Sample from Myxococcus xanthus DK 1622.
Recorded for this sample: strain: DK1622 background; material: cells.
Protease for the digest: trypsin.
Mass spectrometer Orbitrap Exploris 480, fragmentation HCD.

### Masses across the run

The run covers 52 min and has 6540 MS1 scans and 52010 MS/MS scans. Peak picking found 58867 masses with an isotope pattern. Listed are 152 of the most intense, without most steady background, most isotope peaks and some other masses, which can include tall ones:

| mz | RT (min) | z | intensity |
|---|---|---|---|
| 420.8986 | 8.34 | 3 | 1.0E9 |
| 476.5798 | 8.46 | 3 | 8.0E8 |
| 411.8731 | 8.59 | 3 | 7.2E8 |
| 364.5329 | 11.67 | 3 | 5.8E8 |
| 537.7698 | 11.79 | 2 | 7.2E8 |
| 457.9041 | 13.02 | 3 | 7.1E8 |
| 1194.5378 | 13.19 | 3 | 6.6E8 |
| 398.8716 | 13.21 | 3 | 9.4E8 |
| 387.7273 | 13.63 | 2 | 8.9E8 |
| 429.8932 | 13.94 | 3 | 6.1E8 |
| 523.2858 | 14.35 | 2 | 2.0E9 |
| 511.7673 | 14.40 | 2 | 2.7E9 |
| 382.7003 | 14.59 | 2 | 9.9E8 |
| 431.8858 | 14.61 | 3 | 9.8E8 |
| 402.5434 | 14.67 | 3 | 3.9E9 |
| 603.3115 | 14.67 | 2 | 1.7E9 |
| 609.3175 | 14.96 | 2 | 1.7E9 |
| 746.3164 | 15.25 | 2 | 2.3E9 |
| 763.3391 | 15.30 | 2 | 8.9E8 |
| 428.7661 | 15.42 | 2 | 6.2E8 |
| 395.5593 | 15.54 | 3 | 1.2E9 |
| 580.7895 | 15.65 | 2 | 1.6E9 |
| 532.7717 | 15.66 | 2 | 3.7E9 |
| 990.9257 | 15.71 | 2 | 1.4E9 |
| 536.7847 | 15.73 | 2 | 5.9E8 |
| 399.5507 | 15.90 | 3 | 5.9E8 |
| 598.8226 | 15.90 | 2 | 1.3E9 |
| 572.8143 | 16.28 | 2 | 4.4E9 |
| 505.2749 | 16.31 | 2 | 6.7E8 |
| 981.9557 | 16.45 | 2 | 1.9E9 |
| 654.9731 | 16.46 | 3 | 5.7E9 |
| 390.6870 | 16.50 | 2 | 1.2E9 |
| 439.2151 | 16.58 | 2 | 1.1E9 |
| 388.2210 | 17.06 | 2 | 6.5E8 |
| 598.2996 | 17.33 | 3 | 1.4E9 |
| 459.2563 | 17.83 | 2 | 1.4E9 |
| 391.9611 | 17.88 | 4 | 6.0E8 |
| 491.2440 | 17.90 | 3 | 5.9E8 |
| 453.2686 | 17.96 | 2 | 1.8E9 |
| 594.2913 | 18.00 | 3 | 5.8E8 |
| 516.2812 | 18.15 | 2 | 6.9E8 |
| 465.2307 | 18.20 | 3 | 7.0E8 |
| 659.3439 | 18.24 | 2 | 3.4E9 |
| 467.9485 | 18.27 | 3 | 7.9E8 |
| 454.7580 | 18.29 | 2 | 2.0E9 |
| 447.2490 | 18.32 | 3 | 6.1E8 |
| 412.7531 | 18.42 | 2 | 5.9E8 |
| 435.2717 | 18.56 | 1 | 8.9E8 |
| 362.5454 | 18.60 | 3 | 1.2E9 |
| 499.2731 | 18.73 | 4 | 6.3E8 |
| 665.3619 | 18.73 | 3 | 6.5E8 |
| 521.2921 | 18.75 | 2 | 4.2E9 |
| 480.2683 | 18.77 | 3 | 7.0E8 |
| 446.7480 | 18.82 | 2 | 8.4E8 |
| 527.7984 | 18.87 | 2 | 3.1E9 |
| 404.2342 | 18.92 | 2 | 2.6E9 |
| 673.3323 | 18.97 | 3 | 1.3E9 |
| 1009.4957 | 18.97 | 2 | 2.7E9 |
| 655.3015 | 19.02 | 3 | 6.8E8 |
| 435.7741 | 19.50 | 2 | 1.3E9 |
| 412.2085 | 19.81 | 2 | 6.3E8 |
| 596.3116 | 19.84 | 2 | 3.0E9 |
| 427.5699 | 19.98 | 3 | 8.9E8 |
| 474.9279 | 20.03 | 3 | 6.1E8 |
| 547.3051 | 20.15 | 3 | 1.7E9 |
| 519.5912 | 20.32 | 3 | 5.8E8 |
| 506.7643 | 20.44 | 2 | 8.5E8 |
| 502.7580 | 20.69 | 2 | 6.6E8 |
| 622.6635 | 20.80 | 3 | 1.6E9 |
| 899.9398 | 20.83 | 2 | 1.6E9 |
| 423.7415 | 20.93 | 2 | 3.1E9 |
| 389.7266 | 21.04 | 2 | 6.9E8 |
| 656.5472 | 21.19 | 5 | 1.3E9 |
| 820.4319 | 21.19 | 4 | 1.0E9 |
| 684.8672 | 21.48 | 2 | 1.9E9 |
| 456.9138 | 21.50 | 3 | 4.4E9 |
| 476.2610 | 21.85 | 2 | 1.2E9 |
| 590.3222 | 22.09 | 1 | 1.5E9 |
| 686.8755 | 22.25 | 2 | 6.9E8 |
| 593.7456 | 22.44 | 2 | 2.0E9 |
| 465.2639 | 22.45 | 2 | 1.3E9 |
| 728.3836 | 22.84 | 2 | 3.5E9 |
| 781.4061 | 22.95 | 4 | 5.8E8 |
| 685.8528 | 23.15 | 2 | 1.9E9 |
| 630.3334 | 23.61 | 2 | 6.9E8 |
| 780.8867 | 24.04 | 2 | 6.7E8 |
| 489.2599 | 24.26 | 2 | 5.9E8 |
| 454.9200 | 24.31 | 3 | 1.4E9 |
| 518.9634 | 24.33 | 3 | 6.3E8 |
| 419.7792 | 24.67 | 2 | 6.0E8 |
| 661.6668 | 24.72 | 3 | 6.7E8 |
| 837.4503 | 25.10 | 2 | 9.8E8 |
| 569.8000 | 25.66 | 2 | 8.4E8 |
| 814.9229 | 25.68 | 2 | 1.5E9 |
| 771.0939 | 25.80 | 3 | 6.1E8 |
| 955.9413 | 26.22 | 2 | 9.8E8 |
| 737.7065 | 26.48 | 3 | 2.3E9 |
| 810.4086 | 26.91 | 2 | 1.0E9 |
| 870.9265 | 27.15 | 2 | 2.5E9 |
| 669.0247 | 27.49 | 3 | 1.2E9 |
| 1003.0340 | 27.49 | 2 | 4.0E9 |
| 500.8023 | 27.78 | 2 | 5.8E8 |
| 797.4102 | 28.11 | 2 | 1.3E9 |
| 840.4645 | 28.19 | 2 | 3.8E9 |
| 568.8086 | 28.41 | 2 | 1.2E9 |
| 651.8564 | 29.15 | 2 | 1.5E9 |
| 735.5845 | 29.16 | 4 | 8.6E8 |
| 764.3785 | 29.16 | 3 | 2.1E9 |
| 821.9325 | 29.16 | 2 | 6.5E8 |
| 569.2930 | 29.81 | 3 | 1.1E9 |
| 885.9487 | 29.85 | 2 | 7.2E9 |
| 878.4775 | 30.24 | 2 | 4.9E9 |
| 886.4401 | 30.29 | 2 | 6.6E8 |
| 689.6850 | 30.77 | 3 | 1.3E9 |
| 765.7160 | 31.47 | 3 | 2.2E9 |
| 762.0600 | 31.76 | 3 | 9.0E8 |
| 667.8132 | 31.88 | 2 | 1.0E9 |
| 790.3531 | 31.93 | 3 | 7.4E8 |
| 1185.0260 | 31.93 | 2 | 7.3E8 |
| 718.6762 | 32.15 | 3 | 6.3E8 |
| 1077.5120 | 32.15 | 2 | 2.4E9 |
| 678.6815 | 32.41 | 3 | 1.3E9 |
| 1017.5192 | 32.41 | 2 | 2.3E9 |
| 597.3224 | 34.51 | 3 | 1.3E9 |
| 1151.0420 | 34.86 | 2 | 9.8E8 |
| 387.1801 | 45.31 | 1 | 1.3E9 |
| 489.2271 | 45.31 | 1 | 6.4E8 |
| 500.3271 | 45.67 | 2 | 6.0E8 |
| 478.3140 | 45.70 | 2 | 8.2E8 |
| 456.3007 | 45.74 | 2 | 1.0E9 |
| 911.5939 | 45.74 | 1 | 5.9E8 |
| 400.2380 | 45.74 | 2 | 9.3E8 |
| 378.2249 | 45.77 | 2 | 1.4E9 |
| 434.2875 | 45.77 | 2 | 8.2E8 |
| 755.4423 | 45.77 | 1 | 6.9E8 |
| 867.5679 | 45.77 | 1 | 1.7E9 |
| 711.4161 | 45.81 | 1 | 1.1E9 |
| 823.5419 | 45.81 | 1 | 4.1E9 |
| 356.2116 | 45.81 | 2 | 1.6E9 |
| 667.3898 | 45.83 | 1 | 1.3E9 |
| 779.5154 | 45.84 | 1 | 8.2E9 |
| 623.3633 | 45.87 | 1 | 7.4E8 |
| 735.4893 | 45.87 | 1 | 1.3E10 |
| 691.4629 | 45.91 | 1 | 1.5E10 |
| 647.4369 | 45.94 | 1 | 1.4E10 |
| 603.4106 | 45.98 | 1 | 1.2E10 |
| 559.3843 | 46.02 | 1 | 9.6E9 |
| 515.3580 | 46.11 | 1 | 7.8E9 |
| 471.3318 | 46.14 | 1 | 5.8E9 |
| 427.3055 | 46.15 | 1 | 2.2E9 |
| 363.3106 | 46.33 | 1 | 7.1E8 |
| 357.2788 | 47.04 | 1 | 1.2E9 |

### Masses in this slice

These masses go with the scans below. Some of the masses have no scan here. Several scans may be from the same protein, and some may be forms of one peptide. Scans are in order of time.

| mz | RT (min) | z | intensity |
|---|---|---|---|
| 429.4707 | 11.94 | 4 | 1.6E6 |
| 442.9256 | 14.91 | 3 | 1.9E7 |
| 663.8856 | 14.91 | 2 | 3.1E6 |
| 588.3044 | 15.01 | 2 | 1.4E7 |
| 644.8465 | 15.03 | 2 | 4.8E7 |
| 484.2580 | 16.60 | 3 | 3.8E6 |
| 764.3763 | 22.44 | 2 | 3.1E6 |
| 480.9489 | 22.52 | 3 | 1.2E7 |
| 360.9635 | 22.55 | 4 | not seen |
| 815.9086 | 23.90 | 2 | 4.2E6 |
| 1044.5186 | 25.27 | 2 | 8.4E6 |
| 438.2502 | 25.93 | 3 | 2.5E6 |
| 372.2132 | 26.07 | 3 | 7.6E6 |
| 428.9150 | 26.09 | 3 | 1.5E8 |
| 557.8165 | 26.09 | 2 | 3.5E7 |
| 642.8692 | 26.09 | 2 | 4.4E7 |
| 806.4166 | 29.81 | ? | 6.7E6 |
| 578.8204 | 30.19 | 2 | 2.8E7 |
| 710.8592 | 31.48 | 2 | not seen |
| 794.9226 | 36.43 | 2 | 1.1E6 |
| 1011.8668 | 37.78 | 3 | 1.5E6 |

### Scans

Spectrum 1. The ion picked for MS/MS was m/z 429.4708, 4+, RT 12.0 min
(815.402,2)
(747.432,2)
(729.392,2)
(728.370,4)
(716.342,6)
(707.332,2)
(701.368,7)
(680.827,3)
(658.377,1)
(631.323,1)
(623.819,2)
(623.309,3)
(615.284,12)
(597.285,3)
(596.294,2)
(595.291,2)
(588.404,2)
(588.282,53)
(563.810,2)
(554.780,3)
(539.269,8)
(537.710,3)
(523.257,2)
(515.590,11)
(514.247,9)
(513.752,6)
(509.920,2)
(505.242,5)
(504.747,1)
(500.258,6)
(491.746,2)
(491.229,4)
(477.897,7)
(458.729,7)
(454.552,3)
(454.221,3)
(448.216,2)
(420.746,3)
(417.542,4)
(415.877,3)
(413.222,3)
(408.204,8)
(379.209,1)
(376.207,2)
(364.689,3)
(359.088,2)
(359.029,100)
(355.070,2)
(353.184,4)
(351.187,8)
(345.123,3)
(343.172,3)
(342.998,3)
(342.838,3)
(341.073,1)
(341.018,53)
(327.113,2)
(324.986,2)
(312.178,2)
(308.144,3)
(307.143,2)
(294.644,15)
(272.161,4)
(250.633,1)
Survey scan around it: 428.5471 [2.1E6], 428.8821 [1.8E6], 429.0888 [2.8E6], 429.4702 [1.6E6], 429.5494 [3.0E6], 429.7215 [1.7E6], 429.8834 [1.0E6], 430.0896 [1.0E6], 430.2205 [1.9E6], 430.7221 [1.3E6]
Assigned peaks:
y5: 595.291
y6^2+ +R: 376.207
y9^2+ +ELD: 554.780
y10^2+ +H: 623.309
y10^3+: 415.877
y11^2+ +D: 680.827
y11^3+: 454.221
y12^2+ +A: 716.342
y12^3+: 477.897
y13^3+ +L: 515.590
y14^3+ +A: 539.269
b14^3+: 514.247
y12-H2O^2+: 707.332
y11^3+ isotope: 454.552
Peptide: VALADHELDRGHPER - 0.90
Source protein: Conserved domain protein (MXAN_1193, Q1DD21)

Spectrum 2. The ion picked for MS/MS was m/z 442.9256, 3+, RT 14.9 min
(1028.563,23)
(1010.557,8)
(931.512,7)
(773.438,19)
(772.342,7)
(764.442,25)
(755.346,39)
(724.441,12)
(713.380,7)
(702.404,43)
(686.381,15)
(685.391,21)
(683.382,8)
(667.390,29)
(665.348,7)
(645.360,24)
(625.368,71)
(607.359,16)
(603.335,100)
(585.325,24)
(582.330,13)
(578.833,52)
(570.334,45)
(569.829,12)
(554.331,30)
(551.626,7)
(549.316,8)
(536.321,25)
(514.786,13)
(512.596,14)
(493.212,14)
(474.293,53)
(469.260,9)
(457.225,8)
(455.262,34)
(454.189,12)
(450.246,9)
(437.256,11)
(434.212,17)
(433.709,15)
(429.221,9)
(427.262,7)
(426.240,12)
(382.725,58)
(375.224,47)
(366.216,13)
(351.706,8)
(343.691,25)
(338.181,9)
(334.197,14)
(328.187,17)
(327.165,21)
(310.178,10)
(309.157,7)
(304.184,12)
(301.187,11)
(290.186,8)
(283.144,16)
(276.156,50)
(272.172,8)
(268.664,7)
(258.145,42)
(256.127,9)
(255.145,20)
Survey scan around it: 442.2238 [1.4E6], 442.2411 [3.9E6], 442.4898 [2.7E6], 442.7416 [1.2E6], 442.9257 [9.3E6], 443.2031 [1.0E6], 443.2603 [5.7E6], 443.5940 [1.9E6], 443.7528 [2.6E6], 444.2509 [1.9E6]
Assigned peaks:
y2 +EK: 276.156
y3 +V: 375.224
y4 +V: 474.293
y5 +E: 603.335
y6 +V: 702.404
y6^2+: 351.706
y7 +A: 773.438
y9 +GT: 931.512
y10 +P: 1028.563
y10^2+: 514.786
y11^2+ +K: 578.833
b6: 554.331
b7 +A: 625.368
b8 +V: 724.441
y2-H2O: 258.145
y5-H2O: 585.325
y10-H2O: 1010.557
y11-H2O^2+: 569.829
b6-H2O: 536.321
b6-H2O^2+: 268.664
b7-H2O: 607.359
b7-H2O^2+: 304.184
p-NH3^3+: 437.256
int(VEV-H2O): 310.178
int(PGTA): 327.165
int(VEV): 328.187
Peptide: AVKPGTAVEVVEK - 0.99
Source protein: Small ribosomal subunit protein uS4A (rpsD1, Q1D749)

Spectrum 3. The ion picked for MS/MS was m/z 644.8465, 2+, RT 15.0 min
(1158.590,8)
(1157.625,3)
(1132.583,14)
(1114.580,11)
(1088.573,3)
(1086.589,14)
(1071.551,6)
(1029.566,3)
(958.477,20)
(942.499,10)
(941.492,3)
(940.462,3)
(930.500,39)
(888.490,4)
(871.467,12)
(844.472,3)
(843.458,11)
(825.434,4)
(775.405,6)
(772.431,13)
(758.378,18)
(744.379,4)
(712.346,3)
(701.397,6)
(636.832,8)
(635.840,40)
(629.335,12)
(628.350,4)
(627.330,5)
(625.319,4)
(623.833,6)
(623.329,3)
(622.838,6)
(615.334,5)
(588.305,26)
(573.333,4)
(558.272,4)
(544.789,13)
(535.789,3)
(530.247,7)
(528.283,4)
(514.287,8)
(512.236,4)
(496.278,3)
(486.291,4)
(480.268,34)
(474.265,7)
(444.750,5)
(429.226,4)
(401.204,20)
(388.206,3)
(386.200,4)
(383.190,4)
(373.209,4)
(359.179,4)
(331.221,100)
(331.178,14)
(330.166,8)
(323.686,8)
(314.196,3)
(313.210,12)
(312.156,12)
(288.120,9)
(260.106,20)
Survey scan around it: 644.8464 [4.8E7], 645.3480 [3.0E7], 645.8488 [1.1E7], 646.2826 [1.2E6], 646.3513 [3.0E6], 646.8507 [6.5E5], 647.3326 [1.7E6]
Assigned peaks:
y2 +RR: 331.221
y5^2+ +TVD: 323.686
y6 +E: 775.405
y6^2+: 388.206
y7 +L: 888.490
y7^2+: 444.750
y8^2+ +A: 480.268
y9 +E: 1088.573
y9^2+: 544.789
y10^2+ +S: 588.305
b3 +ISE: 330.166
b4 +A: 401.204
b5 +L: 514.287
b7 +ET: 744.379
b8 +V: 843.458
b9 +D: 958.477
b10 +R: 1114.580
y2-H2O: 313.210
y2-NH3: 314.196
y3-NH3: 429.226
y4-NH3: 528.283
y5-H2O: 628.350
y5-NH3: 629.335
y6-NH3: 758.378
y7-NH3: 871.467
y8-NH3: 942.499
y9-NH3: 1071.551
y9-H2O^2+: 535.789
y10-NH3: 1158.590
b3-H2O: 312.156
b4-H2O: 383.190
b5-H2O: 496.278
b6-H2O: 625.319
b8-H2O: 825.434
b9-H2O: 940.462
a4: 373.209
a5: 486.291
p-H2O^2+: 635.840
int(SEA): 288.120
Peptide: ISEALETVDRR - 0.99
Source protein: Small ribosomal subunit protein uS4A (rpsD1, Q1D749)
Looks chimeric with: MAGTRAPSRWR (2+), giving b3 260.106, y8 1029.566, y9 1086.589, y10 1157.625

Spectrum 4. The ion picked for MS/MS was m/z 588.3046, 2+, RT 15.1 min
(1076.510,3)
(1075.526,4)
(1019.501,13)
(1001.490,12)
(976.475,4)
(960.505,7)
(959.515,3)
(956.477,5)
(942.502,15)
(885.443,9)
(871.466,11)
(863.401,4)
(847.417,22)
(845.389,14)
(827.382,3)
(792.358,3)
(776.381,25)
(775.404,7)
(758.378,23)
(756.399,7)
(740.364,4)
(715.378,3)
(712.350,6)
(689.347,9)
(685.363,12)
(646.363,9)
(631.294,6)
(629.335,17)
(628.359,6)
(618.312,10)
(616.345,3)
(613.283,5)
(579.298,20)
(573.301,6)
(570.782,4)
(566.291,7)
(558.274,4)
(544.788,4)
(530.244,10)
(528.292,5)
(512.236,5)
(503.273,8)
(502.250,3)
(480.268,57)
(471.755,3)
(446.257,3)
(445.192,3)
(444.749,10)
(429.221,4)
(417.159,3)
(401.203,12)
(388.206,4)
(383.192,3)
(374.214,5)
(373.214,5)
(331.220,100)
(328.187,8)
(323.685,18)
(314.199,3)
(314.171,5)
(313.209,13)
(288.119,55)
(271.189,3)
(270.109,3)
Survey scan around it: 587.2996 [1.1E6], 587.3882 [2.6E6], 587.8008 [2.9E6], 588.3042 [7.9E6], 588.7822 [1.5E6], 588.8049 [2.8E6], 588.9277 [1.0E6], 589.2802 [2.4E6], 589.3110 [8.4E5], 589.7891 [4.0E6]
Against scan 3, the neutral mass is about 113.08 Da lighter. Recurring here: scan 3's y2, y5^2+, y6, y6^2+, y7^2+, y8^2+ and y9^2+. Shifted by that mass: scan 3's b4 to 288.119 (b3 here), b5 to 401.203 (b4 here), b7 to 631.294 (b6 here), b9 to 845.389 (b8 here), b10 to 1001.490 (b9 here).
Assigned peaks:
y2 +RR: 331.220
y5 +TVD: 646.363
y5^2+: 323.685
y6 +E: 775.404
y6^2+: 388.206
y7^2+ +L: 444.749
y8^2+ +A: 480.268
y9^2+ +E: 544.788
b3 +SEA: 288.119
b4 +L: 401.203
b5 +E: 530.244
b6 +T: 631.294
b8 +VD: 845.389
b9 +R: 1001.490
y2-H2O: 313.209
y3-NH3: 429.221
y4-NH3: 528.292
y5-NH3: 629.335
y6-NH3: 758.378
y7-NH3: 871.466
y8-NH3: 942.502
y8-NH3^2+: 471.755
b3-H2O: 270.109
b4-H2O: 383.192
b5-H2O: 512.236
b6-H2O: 613.283
b7-H2O: 712.350
b8-H2O: 827.382
a5: 502.250
p-H2O^2+: 579.298
int(EAL): 314.171
int(ETVD): 445.192
Peptide: SEALETVDRR - 0.99
Source protein: Small ribosomal subunit protein uS4A (rpsD1, Q1D749)

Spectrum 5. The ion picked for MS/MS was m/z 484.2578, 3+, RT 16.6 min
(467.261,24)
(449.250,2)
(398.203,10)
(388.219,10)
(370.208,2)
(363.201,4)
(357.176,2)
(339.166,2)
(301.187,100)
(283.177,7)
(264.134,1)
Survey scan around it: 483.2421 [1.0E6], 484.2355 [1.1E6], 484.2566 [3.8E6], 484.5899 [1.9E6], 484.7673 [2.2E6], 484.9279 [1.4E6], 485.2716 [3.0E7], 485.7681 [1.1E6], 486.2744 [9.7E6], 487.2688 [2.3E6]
Assigned peaks: -
Peptide: FRVTETGDEVVAK - 0.60; else something else - 0.40
Source protein: ATPase, AAA family (MXAN_7356, Q1CVV9), if the peptide is right

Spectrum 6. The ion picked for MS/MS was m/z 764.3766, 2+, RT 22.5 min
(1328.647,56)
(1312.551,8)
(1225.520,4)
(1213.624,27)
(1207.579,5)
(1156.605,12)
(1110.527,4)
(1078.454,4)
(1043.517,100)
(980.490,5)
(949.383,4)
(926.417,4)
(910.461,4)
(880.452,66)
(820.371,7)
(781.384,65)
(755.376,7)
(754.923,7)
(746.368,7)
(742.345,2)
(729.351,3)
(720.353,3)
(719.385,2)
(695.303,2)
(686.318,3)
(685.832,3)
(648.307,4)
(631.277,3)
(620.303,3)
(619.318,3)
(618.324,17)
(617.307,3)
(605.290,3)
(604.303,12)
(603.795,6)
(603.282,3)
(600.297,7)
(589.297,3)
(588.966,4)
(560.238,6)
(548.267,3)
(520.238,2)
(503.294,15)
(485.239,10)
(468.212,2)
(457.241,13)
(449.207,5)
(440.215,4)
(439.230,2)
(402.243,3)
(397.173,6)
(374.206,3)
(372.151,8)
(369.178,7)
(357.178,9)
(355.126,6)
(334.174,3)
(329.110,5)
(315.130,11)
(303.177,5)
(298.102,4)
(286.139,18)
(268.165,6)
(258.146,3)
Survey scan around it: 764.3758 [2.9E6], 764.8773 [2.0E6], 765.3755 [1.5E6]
Assigned peaks:
y2 +QR: 303.177
y3 +V: 402.243
y4 +T: 503.294
y5 +D: 618.324
y6 +Y: 781.384
y7 +V: 880.452
y8 +Y: 1043.517
y9 +L: 1156.605
y10 +G: 1213.624
y11 +D: 1328.647
b3 +AQD: 315.130
b4 +G: 372.151
b5 +L: 485.239
b3-NH3: 298.102
b4-NH3: 355.126
b5-NH3: 468.212
b6-NH3: 631.277
b7-H2O: 729.351
a5: 457.241
p-H2O^2+: 755.376
int(DGL): 286.139
int(GLY): 334.174
int(DGLY): 449.207
Peptide: AQDGLYVYDTVQR - 0.99
Source protein: ATPase, AAA family (MXAN_7356, Q1CVV9)

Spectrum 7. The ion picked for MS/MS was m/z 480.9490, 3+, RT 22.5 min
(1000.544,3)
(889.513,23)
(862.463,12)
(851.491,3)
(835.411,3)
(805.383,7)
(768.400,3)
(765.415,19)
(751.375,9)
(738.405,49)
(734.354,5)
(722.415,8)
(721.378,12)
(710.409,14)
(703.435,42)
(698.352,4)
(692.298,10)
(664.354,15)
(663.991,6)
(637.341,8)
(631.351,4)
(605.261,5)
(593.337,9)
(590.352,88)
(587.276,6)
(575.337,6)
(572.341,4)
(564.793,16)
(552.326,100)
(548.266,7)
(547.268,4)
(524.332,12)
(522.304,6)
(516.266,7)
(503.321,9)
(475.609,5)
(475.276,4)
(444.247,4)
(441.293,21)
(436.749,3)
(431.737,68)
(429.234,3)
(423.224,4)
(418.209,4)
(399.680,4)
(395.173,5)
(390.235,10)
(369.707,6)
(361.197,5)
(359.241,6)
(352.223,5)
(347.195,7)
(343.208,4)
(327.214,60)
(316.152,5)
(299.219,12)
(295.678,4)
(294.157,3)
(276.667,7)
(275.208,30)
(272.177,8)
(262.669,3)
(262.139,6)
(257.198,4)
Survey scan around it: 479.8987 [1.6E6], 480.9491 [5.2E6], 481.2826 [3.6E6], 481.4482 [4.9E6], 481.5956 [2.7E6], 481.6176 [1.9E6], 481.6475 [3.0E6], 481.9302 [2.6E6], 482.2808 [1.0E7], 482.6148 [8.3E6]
Assigned peaks:
y2 +KK: 275.208
y3 +D: 390.235
y4 +L: 503.321
y5 +S: 590.352
y5^2+: 295.678
y6 +I: 703.435
y6^2+: 352.223
y7 +W: 889.513
b3 +RGI: 327.214
b5 +PQ: 552.326
b5^2+: 276.667
b6 +W: 738.405
b6^2+: 369.707
b7 +I: 851.491
y2-H2O: 257.198
y5-H2O: 572.341
y7-NH3^2+: 436.749
y8-NH3: 1000.544
b6-NH3: 721.378
b6-NH3^2+: 361.197
a3: 299.219
a5: 524.332
a6: 710.409
p-NH3^3+: 475.276
int(SLD): 316.152
int(ISLD): 429.234
int(SLDK): 444.247
p-NH3^3+ isotope: 475.609
Peptide: RGIPQWISLDKK - 0.99
Source protein: Small ribosomal subunit protein uS4A (rpsD1, Q1D749)
Looks chimeric with: GVHVVTVNDYLAR (3+), giving b3 294.157, y3 359.241, y4 522.304, b6 593.337, y6 751.375

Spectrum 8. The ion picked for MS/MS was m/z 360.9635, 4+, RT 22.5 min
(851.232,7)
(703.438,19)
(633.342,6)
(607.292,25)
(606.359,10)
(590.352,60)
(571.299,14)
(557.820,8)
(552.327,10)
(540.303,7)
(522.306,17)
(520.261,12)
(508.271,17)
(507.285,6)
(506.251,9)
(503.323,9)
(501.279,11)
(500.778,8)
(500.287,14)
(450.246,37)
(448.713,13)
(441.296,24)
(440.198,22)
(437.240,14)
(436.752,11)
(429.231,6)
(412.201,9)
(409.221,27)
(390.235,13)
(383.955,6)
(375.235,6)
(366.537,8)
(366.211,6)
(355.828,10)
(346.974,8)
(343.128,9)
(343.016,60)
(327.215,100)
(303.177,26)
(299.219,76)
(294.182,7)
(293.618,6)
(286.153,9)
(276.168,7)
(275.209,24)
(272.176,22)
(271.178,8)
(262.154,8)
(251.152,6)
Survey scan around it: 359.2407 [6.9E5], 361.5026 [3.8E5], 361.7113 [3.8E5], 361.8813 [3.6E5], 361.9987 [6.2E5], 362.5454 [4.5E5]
Same neutral mass as scan 7, in a different charge state and at about the same time. Shared peaks include that scan's b3, b5, y2, y3, y4, y5 and y6.
Assigned peaks:
y2 +KK: 275.209
y3 +D: 390.235
y4 +L: 503.323
y5 +S: 590.352
y6 +I: 703.438
y9^2+ +PQW: 557.820
b3 +RGI: 327.215
b5 +PQ: 552.327
y7-NH3^2+: 436.752
y8-H2O^2+: 500.287
y8-NH3^2+: 500.778
a3: 299.219
int(PQW): 412.201
Peptide: RGIPQWISLDKK - 0.99
Source protein: Small ribosomal subunit protein uS4A (rpsD1, Q1D749)

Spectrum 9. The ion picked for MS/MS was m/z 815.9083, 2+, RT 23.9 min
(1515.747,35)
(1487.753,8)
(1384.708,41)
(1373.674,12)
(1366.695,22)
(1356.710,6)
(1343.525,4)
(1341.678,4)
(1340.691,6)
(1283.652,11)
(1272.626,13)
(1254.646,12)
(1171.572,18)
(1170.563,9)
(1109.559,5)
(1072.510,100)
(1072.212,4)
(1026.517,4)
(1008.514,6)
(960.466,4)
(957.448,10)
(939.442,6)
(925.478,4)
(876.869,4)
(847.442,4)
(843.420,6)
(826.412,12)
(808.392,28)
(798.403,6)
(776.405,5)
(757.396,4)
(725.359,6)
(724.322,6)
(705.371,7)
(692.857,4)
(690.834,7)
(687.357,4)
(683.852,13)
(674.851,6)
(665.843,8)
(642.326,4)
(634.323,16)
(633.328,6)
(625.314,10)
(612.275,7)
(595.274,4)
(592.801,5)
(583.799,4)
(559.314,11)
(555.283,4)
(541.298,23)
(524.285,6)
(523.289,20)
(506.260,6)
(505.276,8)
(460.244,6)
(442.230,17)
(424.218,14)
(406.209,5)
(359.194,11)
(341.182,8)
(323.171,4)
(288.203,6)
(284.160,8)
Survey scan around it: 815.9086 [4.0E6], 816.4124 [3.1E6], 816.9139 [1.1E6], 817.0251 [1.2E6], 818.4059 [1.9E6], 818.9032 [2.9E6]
Assigned peaks:
y9: 1072.510
y10 +V: 1171.572
y11 +T: 1272.626
y12 +T: 1373.674
b4: 359.194
b5 +T: 460.244
b6 +V: 559.314
b11: 1170.563
b12 +L: 1283.652
b12^2+: 642.326
b13 +T: 1384.708
b13^2+: 692.857
b14 +M: 1515.747
y7-H2O: 843.420
y8-H2O: 957.448
b4-H2O: 341.182
b5-H2O: 442.230
b6-H2O: 541.298
b12-H2O^2+: 633.328
b13-H2O: 1366.695
b13-H2O^2+: 683.852
a13: 1356.710
a14: 1487.753
int(PNRED): 612.275
int(PNREDL): 725.359
Peptide: GTVTTVPNREDLTMP - 0.99
Source protein: Small ribosomal subunit protein uS4A (rpsD1, Q1D749)

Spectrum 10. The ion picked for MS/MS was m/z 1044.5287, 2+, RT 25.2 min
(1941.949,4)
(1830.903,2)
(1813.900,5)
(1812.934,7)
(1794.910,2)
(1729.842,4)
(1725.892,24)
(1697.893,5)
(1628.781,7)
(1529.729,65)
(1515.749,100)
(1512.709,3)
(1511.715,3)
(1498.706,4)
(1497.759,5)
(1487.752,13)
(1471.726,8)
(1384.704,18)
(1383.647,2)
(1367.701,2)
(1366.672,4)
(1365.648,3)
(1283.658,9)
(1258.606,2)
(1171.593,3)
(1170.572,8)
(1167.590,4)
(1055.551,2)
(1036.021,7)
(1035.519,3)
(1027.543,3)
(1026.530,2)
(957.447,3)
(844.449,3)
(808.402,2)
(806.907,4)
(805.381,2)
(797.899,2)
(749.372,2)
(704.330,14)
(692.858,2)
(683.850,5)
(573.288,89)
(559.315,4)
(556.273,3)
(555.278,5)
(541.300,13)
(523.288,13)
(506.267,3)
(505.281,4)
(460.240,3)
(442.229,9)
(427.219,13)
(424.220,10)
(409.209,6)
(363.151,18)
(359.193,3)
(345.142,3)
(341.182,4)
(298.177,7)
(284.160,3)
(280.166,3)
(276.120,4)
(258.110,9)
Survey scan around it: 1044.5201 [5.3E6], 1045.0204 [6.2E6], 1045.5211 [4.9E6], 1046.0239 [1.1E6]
Against scan 9, the neutral mass is about 457.24 Da heavier. Shared peaks include scan 9's b4, b5, b6, b11, b12, b13, b13^2+ and b14. Moved by the same mass: scan 9's y9 to 1529.729 (y13 here), y10 to 1628.781 (y14 here), y11 to 1729.842 (y15 here), y12 to 1830.903 (y16 here).
Assigned peaks:
y2 +EQ: 276.120
y3 +S: 363.151
y5 +PI: 573.288
y6 +M: 704.330
y7 +T: 805.381
y13: 1529.729
y14 +V: 1628.781
y15 +T: 1729.842
y16 +T: 1830.903
b4: 359.193
b5 +T: 460.240
b6 +V: 559.315
b10: 1055.551
b11 +D: 1170.572
b12 +L: 1283.658
b13 +T: 1384.704
b13^2+: 692.858
b14 +M: 1515.749
b15^2+ +P: 806.907
b16 +I: 1725.892
b17 +S: 1812.934
b18 +E: 1941.949
y2-H2O: 258.110
y3-H2O: 345.142
y5-H2O: 555.278
y13-H2O: 1511.715
y13-NH3: 1512.709
b4-H2O: 341.182
b5-H2O: 442.229
b6-H2O: 541.300
b13-NH3: 1367.701
b13-H2O^2+: 683.850
b14-H2O: 1497.759
b14-NH3: 1498.706
b14-H2O^2+: 749.372
b15-H2O^2+: 797.899
b17-H2O: 1794.910
a14: 1487.752
a16: 1697.893
p-H2O^2+: 1035.519
p-NH3^2+: 1036.021
int(TVP-H2O): 280.166
int(TVP): 298.177
int(PISE): 427.219
Peptide: GTVTTVPNREDLTMPISEQ - 0.90
Source protein: Small ribosomal subunit protein uS4A (rpsD1, Q1D749)

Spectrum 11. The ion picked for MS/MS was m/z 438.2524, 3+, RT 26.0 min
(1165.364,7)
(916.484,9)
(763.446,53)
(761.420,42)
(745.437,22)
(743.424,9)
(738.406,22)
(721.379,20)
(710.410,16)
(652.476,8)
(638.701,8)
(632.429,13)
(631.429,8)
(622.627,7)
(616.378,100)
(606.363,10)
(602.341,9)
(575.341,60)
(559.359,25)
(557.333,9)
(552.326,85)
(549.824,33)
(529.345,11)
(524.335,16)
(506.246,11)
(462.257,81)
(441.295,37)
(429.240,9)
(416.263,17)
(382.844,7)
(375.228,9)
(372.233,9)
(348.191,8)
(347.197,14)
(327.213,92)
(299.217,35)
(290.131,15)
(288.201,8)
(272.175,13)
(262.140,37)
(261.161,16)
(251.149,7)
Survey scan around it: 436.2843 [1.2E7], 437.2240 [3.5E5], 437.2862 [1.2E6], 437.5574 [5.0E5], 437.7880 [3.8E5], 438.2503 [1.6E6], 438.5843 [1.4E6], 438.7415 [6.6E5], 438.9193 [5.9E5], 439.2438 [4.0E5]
Relative to scan 8, the neutral mass is about 128.09 Da lighter. Shared peaks include that scan's b3 and b5. Shifted by that mass: scan 8's y3 to 262.140 (y2 here), y4 to 375.228 (y3 here), y5 to 462.257 (y4 here), y6 to 575.341 (y5 here).
Assigned peaks:
y2 +DK: 262.140
y3 +L: 375.228
y4 +S: 462.257
y5 +I: 575.341
y6 +W: 761.420
b3 +RGI: 327.213
b5 +PQ: 552.326
b6 +W: 738.406
y5-H2O: 557.333
b6-NH3: 721.379
a3: 299.217
a6: 710.410
Peptide: RGIPQWISLDK - 0.99
Source protein: Small ribosomal subunit protein uS4A (rpsD1, Q1D749)

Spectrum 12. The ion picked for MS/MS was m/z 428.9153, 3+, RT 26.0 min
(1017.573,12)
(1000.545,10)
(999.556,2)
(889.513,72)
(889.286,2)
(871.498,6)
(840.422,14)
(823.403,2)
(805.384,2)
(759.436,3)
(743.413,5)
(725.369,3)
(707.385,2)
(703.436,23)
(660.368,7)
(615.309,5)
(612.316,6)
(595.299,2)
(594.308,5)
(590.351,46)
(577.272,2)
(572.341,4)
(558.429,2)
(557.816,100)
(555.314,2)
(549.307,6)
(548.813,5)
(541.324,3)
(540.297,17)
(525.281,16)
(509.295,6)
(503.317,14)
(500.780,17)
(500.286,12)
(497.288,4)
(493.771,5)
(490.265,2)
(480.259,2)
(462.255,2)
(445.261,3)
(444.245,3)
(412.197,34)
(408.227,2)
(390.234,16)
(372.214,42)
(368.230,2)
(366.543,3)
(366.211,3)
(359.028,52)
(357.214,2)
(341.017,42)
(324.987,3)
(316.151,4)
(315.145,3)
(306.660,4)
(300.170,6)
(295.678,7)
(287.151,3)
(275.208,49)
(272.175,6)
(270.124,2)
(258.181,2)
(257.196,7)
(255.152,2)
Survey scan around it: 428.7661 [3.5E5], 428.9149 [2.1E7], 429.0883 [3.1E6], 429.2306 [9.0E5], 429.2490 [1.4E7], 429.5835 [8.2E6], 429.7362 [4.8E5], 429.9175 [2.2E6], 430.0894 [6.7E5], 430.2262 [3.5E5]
Against scan 8, this peptide measures about 156.10 Da lighter. The peaks in common include that scan's y2, y3, y4, y5, y6 and y9^2+.
Assigned peaks:
y2 +KK: 275.208
y3 +D: 390.234
y4 +L: 503.317
y5 +S: 590.351
y5^2+: 295.678
y6 +I: 703.436
y7 +W: 889.513
y7^2+: 445.261
y8 +Q: 1017.573
y8^2+: 509.295
y9^2+ +P: 557.816
y9^3+: 372.214
y2-H2O: 257.196
y2-NH3: 258.181
y5-H2O: 572.341
y7-H2O: 871.498
y8-H2O: 999.556
y8-NH3: 1000.545
y8-H2O^2+: 500.286
y8-NH3^2+: 500.780
y9-H2O^2+: 548.813
y9-NH3^2+: 549.307
int(WI-CO): 272.175
int(QW-CO): 287.151
int(WI): 300.170
int(QW): 315.145
int(SLD): 316.151
int(LDK): 357.214
int(PQW): 412.197
int(SLDK): 444.245
int(IPQW): 525.281
int(PQWIS): 612.316
Peptide: GIPQWISLDKK - 0.99
Source protein: Small ribosomal subunit protein uS4A (rpsD1, Q1D749)

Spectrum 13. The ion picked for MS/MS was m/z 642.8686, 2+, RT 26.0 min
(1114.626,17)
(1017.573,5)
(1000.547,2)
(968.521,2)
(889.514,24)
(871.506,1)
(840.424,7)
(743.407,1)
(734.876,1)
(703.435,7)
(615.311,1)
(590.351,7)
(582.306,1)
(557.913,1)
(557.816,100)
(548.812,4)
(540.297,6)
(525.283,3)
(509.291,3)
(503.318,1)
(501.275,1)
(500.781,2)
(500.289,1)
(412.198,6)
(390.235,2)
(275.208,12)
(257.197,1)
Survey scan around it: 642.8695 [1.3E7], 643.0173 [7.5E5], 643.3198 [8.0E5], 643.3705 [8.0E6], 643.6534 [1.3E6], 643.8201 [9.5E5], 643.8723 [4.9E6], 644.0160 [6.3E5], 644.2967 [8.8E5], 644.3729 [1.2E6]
Same neutral mass as scan 12, at another charge and at about the same time. Recurring here: that scan's y3, y4, y5, y6, y7, y8, y8^2+ and y9^2+.
Assigned peaks:
y2 +KK: 275.208
y3 +D: 390.235
y4 +L: 503.318
y5 +S: 590.351
y6 +I: 703.435
y7 +W: 889.514
y8 +Q: 1017.573
y8^2+: 509.291
y9 +P: 1114.626
y9^2+: 557.816
b5: 582.306
y2-H2O: 257.197
y7-H2O: 871.506
y8-NH3: 1000.547
y8-H2O^2+: 500.289
y8-NH3^2+: 500.781
y9-H2O^2+: 548.812
int(PQW): 412.198
int(IPQW): 525.283
Peptide: GIPQWISLDKK - 0.99
Source protein: Small ribosomal subunit protein uS4A (rpsD1, Q1D749)

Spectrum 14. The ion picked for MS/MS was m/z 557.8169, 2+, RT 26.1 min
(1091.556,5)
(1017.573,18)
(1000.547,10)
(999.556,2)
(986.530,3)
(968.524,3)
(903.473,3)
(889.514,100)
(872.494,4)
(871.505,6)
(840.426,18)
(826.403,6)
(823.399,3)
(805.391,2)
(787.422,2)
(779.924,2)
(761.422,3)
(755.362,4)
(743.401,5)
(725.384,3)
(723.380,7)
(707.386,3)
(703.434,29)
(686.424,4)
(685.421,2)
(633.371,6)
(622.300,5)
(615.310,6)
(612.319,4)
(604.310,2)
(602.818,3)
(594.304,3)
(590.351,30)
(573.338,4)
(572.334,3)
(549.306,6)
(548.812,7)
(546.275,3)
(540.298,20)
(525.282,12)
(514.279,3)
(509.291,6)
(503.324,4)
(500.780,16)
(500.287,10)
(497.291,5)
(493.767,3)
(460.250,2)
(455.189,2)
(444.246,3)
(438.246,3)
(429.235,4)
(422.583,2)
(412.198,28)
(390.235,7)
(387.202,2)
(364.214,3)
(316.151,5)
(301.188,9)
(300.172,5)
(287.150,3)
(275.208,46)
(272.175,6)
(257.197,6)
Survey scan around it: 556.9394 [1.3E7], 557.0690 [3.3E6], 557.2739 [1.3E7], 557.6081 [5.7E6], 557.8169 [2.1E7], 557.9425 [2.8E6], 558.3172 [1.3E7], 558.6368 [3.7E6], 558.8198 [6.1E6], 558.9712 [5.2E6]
Relative to scan 13, this peptide measures about 170.10 Da lighter. The two peak together, so the shorter may have broken off the longer in the ion source. The peaks in common include that scan's y2, y3, y4, y5, y6, y7, y8 and y8^2+. Shifted by that mass: that scan's b5 to 412.198 (b3 here).
Assigned peaks:
y2 +KK: 275.208
y3 +D: 390.235
y4 +L: 503.324
y5 +S: 590.351
y6 +I: 703.434
y7 +W: 889.514
y8 +Q: 1017.573
y8^2+: 509.291
b3 +PQW: 412.198
b4 +I: 525.282
b5 +S: 612.319
b7 +LD: 840.426
b8 +K: 968.524
y2-H2O: 257.197
y6-H2O: 685.421
y7-H2O: 871.505
y7-NH3: 872.494
y8-H2O: 999.556
y8-NH3: 1000.547
y8-H2O^2+: 500.287
y8-NH3^2+: 500.780
b5-H2O: 594.304
b6-H2O: 707.386
b7-NH3: 823.399
a4: 497.291
p-H2O^2+: 548.812
p-NH3^2+: 549.306
int(WI-CO): 272.175
int(WI): 300.172
int(SLD): 316.151
int(WIS): 387.202
int(ISLD): 429.235
int(SLDK): 444.246
Peptide: PQWISLDKK - 0.99
Source protein: Small ribosomal subunit protein uS4A (rpsD1, Q1D749)

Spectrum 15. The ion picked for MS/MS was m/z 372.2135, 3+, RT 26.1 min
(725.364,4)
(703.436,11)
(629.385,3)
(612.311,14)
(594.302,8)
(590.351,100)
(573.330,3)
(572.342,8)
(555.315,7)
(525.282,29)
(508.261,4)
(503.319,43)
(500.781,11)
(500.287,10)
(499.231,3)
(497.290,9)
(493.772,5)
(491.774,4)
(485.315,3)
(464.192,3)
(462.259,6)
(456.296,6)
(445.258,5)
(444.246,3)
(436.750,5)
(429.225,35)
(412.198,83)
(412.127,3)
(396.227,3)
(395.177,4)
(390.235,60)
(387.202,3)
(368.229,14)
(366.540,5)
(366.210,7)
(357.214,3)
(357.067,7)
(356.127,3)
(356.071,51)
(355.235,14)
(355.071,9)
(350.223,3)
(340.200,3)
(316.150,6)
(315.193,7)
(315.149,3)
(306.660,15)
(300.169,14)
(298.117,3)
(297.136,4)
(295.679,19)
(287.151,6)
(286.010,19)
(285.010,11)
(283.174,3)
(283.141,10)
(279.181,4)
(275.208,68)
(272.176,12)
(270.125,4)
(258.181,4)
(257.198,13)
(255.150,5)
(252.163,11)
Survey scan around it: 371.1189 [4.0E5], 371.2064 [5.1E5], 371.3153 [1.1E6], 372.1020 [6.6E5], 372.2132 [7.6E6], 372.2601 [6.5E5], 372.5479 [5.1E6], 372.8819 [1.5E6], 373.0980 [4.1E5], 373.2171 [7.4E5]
The same neutral mass as scan 14, at another charge and at about the same time. The peaks in common include scan 14's b3, b4, b5, y2, y3, y4, y5 and y6.
Assigned peaks:
y2 +KK: 275.208
y3 +D: 390.235
y4 +L: 503.319
y4^2+: 252.163
y5 +S: 590.351
y5^2+: 295.679
y6 +I: 703.436
y7^2+ +W: 445.258
b3 +PQW: 412.198
b4 +I: 525.282
b5 +S: 612.311
y2-H2O: 257.198
y2-NH3: 258.181
y5-H2O: 572.342
y5-NH3: 573.330
y7-NH3^2+: 436.750
y8-H2O^2+: 500.287
y8-NH3^2+: 500.781
b4-NH3: 508.261
b5-H2O: 594.302
a4: 497.290
p-H2O^3+: 366.210
p-NH3^3+: 366.540
int(WI-CO): 272.176
int(WI): 300.169
int(SLD): 316.150
int(LDK): 357.214
int(WIS): 387.202
int(SLDK): 444.246
Peptide: PQWISLDKK - 0.99
Source protein: Small ribosomal subunit protein uS4A (rpsD1, Q1D749)

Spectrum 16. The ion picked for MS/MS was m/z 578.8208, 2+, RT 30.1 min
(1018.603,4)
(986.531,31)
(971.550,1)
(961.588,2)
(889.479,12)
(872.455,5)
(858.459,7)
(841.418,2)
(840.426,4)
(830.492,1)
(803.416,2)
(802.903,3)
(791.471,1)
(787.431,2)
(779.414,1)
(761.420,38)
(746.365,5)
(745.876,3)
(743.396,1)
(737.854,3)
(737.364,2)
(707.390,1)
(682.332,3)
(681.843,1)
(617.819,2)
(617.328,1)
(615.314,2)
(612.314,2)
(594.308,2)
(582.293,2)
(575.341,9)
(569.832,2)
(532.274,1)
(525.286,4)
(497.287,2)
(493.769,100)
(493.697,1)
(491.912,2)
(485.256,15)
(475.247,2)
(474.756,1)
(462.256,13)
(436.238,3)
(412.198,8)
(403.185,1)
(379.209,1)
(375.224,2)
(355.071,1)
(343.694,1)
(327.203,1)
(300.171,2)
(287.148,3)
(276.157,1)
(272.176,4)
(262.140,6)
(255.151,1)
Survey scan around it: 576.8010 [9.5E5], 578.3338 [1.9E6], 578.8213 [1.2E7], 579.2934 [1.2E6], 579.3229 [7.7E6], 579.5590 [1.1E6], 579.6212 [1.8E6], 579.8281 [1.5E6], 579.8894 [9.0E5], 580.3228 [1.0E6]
Against scan 13, this peptide measures about 128.10 Da lighter. Moved by the same mass: scan 13's y3 to 262.140 (y2 here), y4 to 375.224 (y3 here), y5 to 462.256 (y4 here), y6 to 575.341 (y5 here), y7 to 761.420 (y6 here).
Assigned peaks:
y2 +DK: 262.140
y3 +L: 375.224
y4 +S: 462.256
y5 +I: 575.341
y6 +W: 761.420
y7 +Q: 889.479
y8 +P: 986.531
y8^2+: 493.769
y7-NH3: 872.455
y7-H2O^2+: 436.238
y8-NH3^2+: 485.256
int(WI-CO): 272.176
int(WI): 300.171
int(PQW): 412.198
int(IPQW): 525.286
int(PQWIS): 612.314
Peptide: GIPQWISLDK - 0.99
Source protein: Small ribosomal subunit protein uS4A (rpsD1, Q1D749)

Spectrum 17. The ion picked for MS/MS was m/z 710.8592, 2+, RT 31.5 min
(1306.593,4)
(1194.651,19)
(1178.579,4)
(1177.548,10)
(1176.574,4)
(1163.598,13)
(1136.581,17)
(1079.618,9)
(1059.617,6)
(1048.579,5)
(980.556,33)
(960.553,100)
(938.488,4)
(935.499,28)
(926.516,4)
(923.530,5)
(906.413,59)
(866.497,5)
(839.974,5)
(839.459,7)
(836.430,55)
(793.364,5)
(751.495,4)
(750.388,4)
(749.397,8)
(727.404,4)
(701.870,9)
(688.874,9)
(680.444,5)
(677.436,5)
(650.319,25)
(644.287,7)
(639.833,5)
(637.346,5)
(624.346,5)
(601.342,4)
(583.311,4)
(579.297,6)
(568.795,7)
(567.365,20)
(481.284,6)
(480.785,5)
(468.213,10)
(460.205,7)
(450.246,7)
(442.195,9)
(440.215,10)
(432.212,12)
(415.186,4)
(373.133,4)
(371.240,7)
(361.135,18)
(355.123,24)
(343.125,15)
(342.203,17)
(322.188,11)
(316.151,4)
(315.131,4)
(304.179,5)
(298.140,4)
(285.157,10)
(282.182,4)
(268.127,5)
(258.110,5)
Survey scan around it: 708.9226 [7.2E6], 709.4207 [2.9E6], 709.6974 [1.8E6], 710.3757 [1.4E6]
Assigned peaks:
y4: 450.246
y5 +E: 579.297
y6 +A: 650.319
y7 +V: 749.397
y8 +S: 836.430
y9 +V: 935.499
y10 +L: 1048.579
y11 +D: 1163.598
b2 +EQ: 258.110
b3 +D: 373.133
b3-H2O: 355.123
b4-H2O: 468.213
Peptide: EQDLVSVAEAFGR - 0.99
Source protein: ATPase, AAA family (MXAN_7356, Q1CVV9)
Looks chimeric with: SGSEVPADLLYLR (2+), giving b4 361.135, b5 460.205, y5 677.436, y8 960.553, y9 1059.617

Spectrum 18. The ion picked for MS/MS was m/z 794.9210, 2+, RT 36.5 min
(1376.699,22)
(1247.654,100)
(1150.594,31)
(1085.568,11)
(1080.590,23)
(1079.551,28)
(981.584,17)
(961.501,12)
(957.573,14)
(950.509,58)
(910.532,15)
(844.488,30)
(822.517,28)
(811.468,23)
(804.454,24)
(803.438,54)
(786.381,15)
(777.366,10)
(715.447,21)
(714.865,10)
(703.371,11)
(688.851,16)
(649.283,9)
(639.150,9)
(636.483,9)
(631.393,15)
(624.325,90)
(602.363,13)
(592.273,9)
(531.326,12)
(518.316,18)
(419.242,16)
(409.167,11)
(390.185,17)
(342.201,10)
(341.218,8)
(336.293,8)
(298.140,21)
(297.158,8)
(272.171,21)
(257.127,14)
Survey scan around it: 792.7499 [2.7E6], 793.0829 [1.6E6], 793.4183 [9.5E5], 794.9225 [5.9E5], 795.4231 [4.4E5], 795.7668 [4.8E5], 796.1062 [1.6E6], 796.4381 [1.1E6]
Assigned peaks:
y3 +LMR: 419.242
y4 +V: 518.316
y5 +I: 631.393
y7 +GD: 803.438
y8 +F: 950.509
y9 +E: 1079.551
y10 +A: 1150.594
y11 +P: 1247.654
y11^2+: 624.325
y12 +E: 1376.699
y12^2+: 688.851
b3 +LVE: 342.201
int(EPA): 298.140
Peptide: LVEPAEFGDIVLMR - 0.99
Source protein: Efflux transporter, HAE1 family, inner membrane component (MXAN_5032, Q1D2D6)
Looks chimeric with: RVLIVDDVASSGDTLELATALAR (3+), giving y5 531.326, y6 602.363, y7 715.447, b7 811.468, y8 844.488, b8 910.532, y9 957.573

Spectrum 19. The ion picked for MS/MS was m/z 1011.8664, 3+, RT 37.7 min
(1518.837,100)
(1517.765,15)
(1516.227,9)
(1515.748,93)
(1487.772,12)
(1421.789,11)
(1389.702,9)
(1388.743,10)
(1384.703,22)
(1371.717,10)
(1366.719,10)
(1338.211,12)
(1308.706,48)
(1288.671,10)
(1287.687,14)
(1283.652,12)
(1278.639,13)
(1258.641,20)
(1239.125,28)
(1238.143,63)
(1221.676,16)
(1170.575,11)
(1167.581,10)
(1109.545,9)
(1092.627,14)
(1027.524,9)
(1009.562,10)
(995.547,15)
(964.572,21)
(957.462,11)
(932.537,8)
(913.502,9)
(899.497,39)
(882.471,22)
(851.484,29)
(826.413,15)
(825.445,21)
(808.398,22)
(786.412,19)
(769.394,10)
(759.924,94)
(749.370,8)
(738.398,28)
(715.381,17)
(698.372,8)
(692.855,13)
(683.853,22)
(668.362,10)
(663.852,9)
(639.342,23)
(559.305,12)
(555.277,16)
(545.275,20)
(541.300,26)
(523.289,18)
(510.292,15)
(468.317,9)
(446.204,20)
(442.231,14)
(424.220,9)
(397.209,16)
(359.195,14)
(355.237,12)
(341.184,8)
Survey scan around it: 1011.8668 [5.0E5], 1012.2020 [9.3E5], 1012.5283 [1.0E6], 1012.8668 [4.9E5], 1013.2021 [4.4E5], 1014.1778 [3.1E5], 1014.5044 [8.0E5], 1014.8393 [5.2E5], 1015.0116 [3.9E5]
Relative to scan 10, the neutral mass is about 945.53 Da heavier. Recurring here: scan 10's b4, b6, b11, b12, b13, b13^2+ and b14. Shifted by that mass: that scan's y2 to 1221.676 (y10 here), y3 to 1308.706 (y11 here), y5 to 1518.837 (y13 here).
Assigned peaks:
y3 +YSK: 397.209
y4 +L: 510.292
y5 +E: 639.342
y6 +V: 738.398
y7 +I: 851.484
y8 +L: 964.572
y9 +Q: 1092.627
y10 +E: 1221.676
y11 +S: 1308.706
y12 +I: 1421.789
y13 +P: 1518.837
y13^2+: 759.924
y14^2+ +M: 825.445
y21^2+: 1238.143
y22^2+ +V: 1287.687
y23^2+ +T: 1338.211
y24^2+ +T: 1388.743
b4: 359.195
b6 +TV: 559.305
b11: 1170.575
b12 +L: 1283.652
b13 +T: 1384.703
b13^2+: 692.855
b14 +M: 1515.748
b4-H2O: 341.184
b5-H2O: 442.231
b6-H2O: 541.300
b13-H2O^2+: 683.853
b14-H2O^2+: 749.370
int(QLI): 355.237
int(PISEQ): 555.277
int(PISEQL): 668.362
Peptide: GTVTTVPNREDLTMPISEQLIVELYSK - 0.99
Source protein: Small ribosomal subunit protein uS4A (rpsD1, Q1D749)

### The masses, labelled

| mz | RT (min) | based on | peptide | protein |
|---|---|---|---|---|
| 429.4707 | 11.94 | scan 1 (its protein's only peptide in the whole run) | VALADHELDRGHPER | Conserved domain protein (Q1DD21) (rests on one peptide) |
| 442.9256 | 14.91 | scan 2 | AVKPGTAVEVVEK | rpsD1 |
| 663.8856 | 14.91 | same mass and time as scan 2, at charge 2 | AVKPGTAVEVVEK | rpsD1 |
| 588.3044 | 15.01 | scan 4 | SEALETVDRR | rpsD1 |
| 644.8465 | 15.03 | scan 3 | ISEALETVDRR | rpsD1 |
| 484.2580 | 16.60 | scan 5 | FRVTETGDEVVAK (uncertain) | ATPase, AAA family (Q1CVV9), if the peptide is right |
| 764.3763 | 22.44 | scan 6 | AQDGLYVYDTVQR | ATPase, AAA family (Q1CVV9) |
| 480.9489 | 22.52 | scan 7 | RGIPQWISLDKK | rpsD1 |
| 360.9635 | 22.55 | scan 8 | RGIPQWISLDKK | rpsD1 |
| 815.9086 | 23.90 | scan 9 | GTVTTVPNREDLTMP | rpsD1 |
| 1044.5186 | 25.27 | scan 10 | GTVTTVPNREDLTMPISEQ | rpsD1 |
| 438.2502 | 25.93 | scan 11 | RGIPQWISLDK | rpsD1 |
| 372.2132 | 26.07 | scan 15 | PQWISLDKK | rpsD1 |
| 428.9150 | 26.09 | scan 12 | GIPQWISLDKK | rpsD1 |
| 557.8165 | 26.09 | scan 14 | PQWISLDKK | rpsD1 |
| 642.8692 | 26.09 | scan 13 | GIPQWISLDKK | rpsD1 |
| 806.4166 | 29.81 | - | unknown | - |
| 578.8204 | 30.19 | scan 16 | GIPQWISLDK | rpsD1 |
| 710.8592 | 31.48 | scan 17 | EQDLVSVAEAFGR | ATPase, AAA family (Q1CVV9) |
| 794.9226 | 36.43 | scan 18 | LVEPAEFGDIVLMR | Efflux transporter, HAE1 family, inner membrane component (Q1D2D6) |
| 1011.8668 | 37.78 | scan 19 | GTVTTVPNREDLTMPISEQLIVELYSK | rpsD1 |

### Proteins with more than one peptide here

- Scans 2, 3, 4, 7, 8, 9, 10, 11, 12, 13, 14, 15, 16 and 19: 11 peptides of Small ribosomal subunit protein uS4A (rpsD1, Q1D749). These scans cover residues 138-150, 157-178 and 182-208 of its 208 residues.
- Scans 6 and 17: 2 peptides of ATPase, AAA family (MXAN_7356, Q1CVV9). These scans cover residues 78-90 and 270-282 of its 288 residues. Scan 5 may belong here too.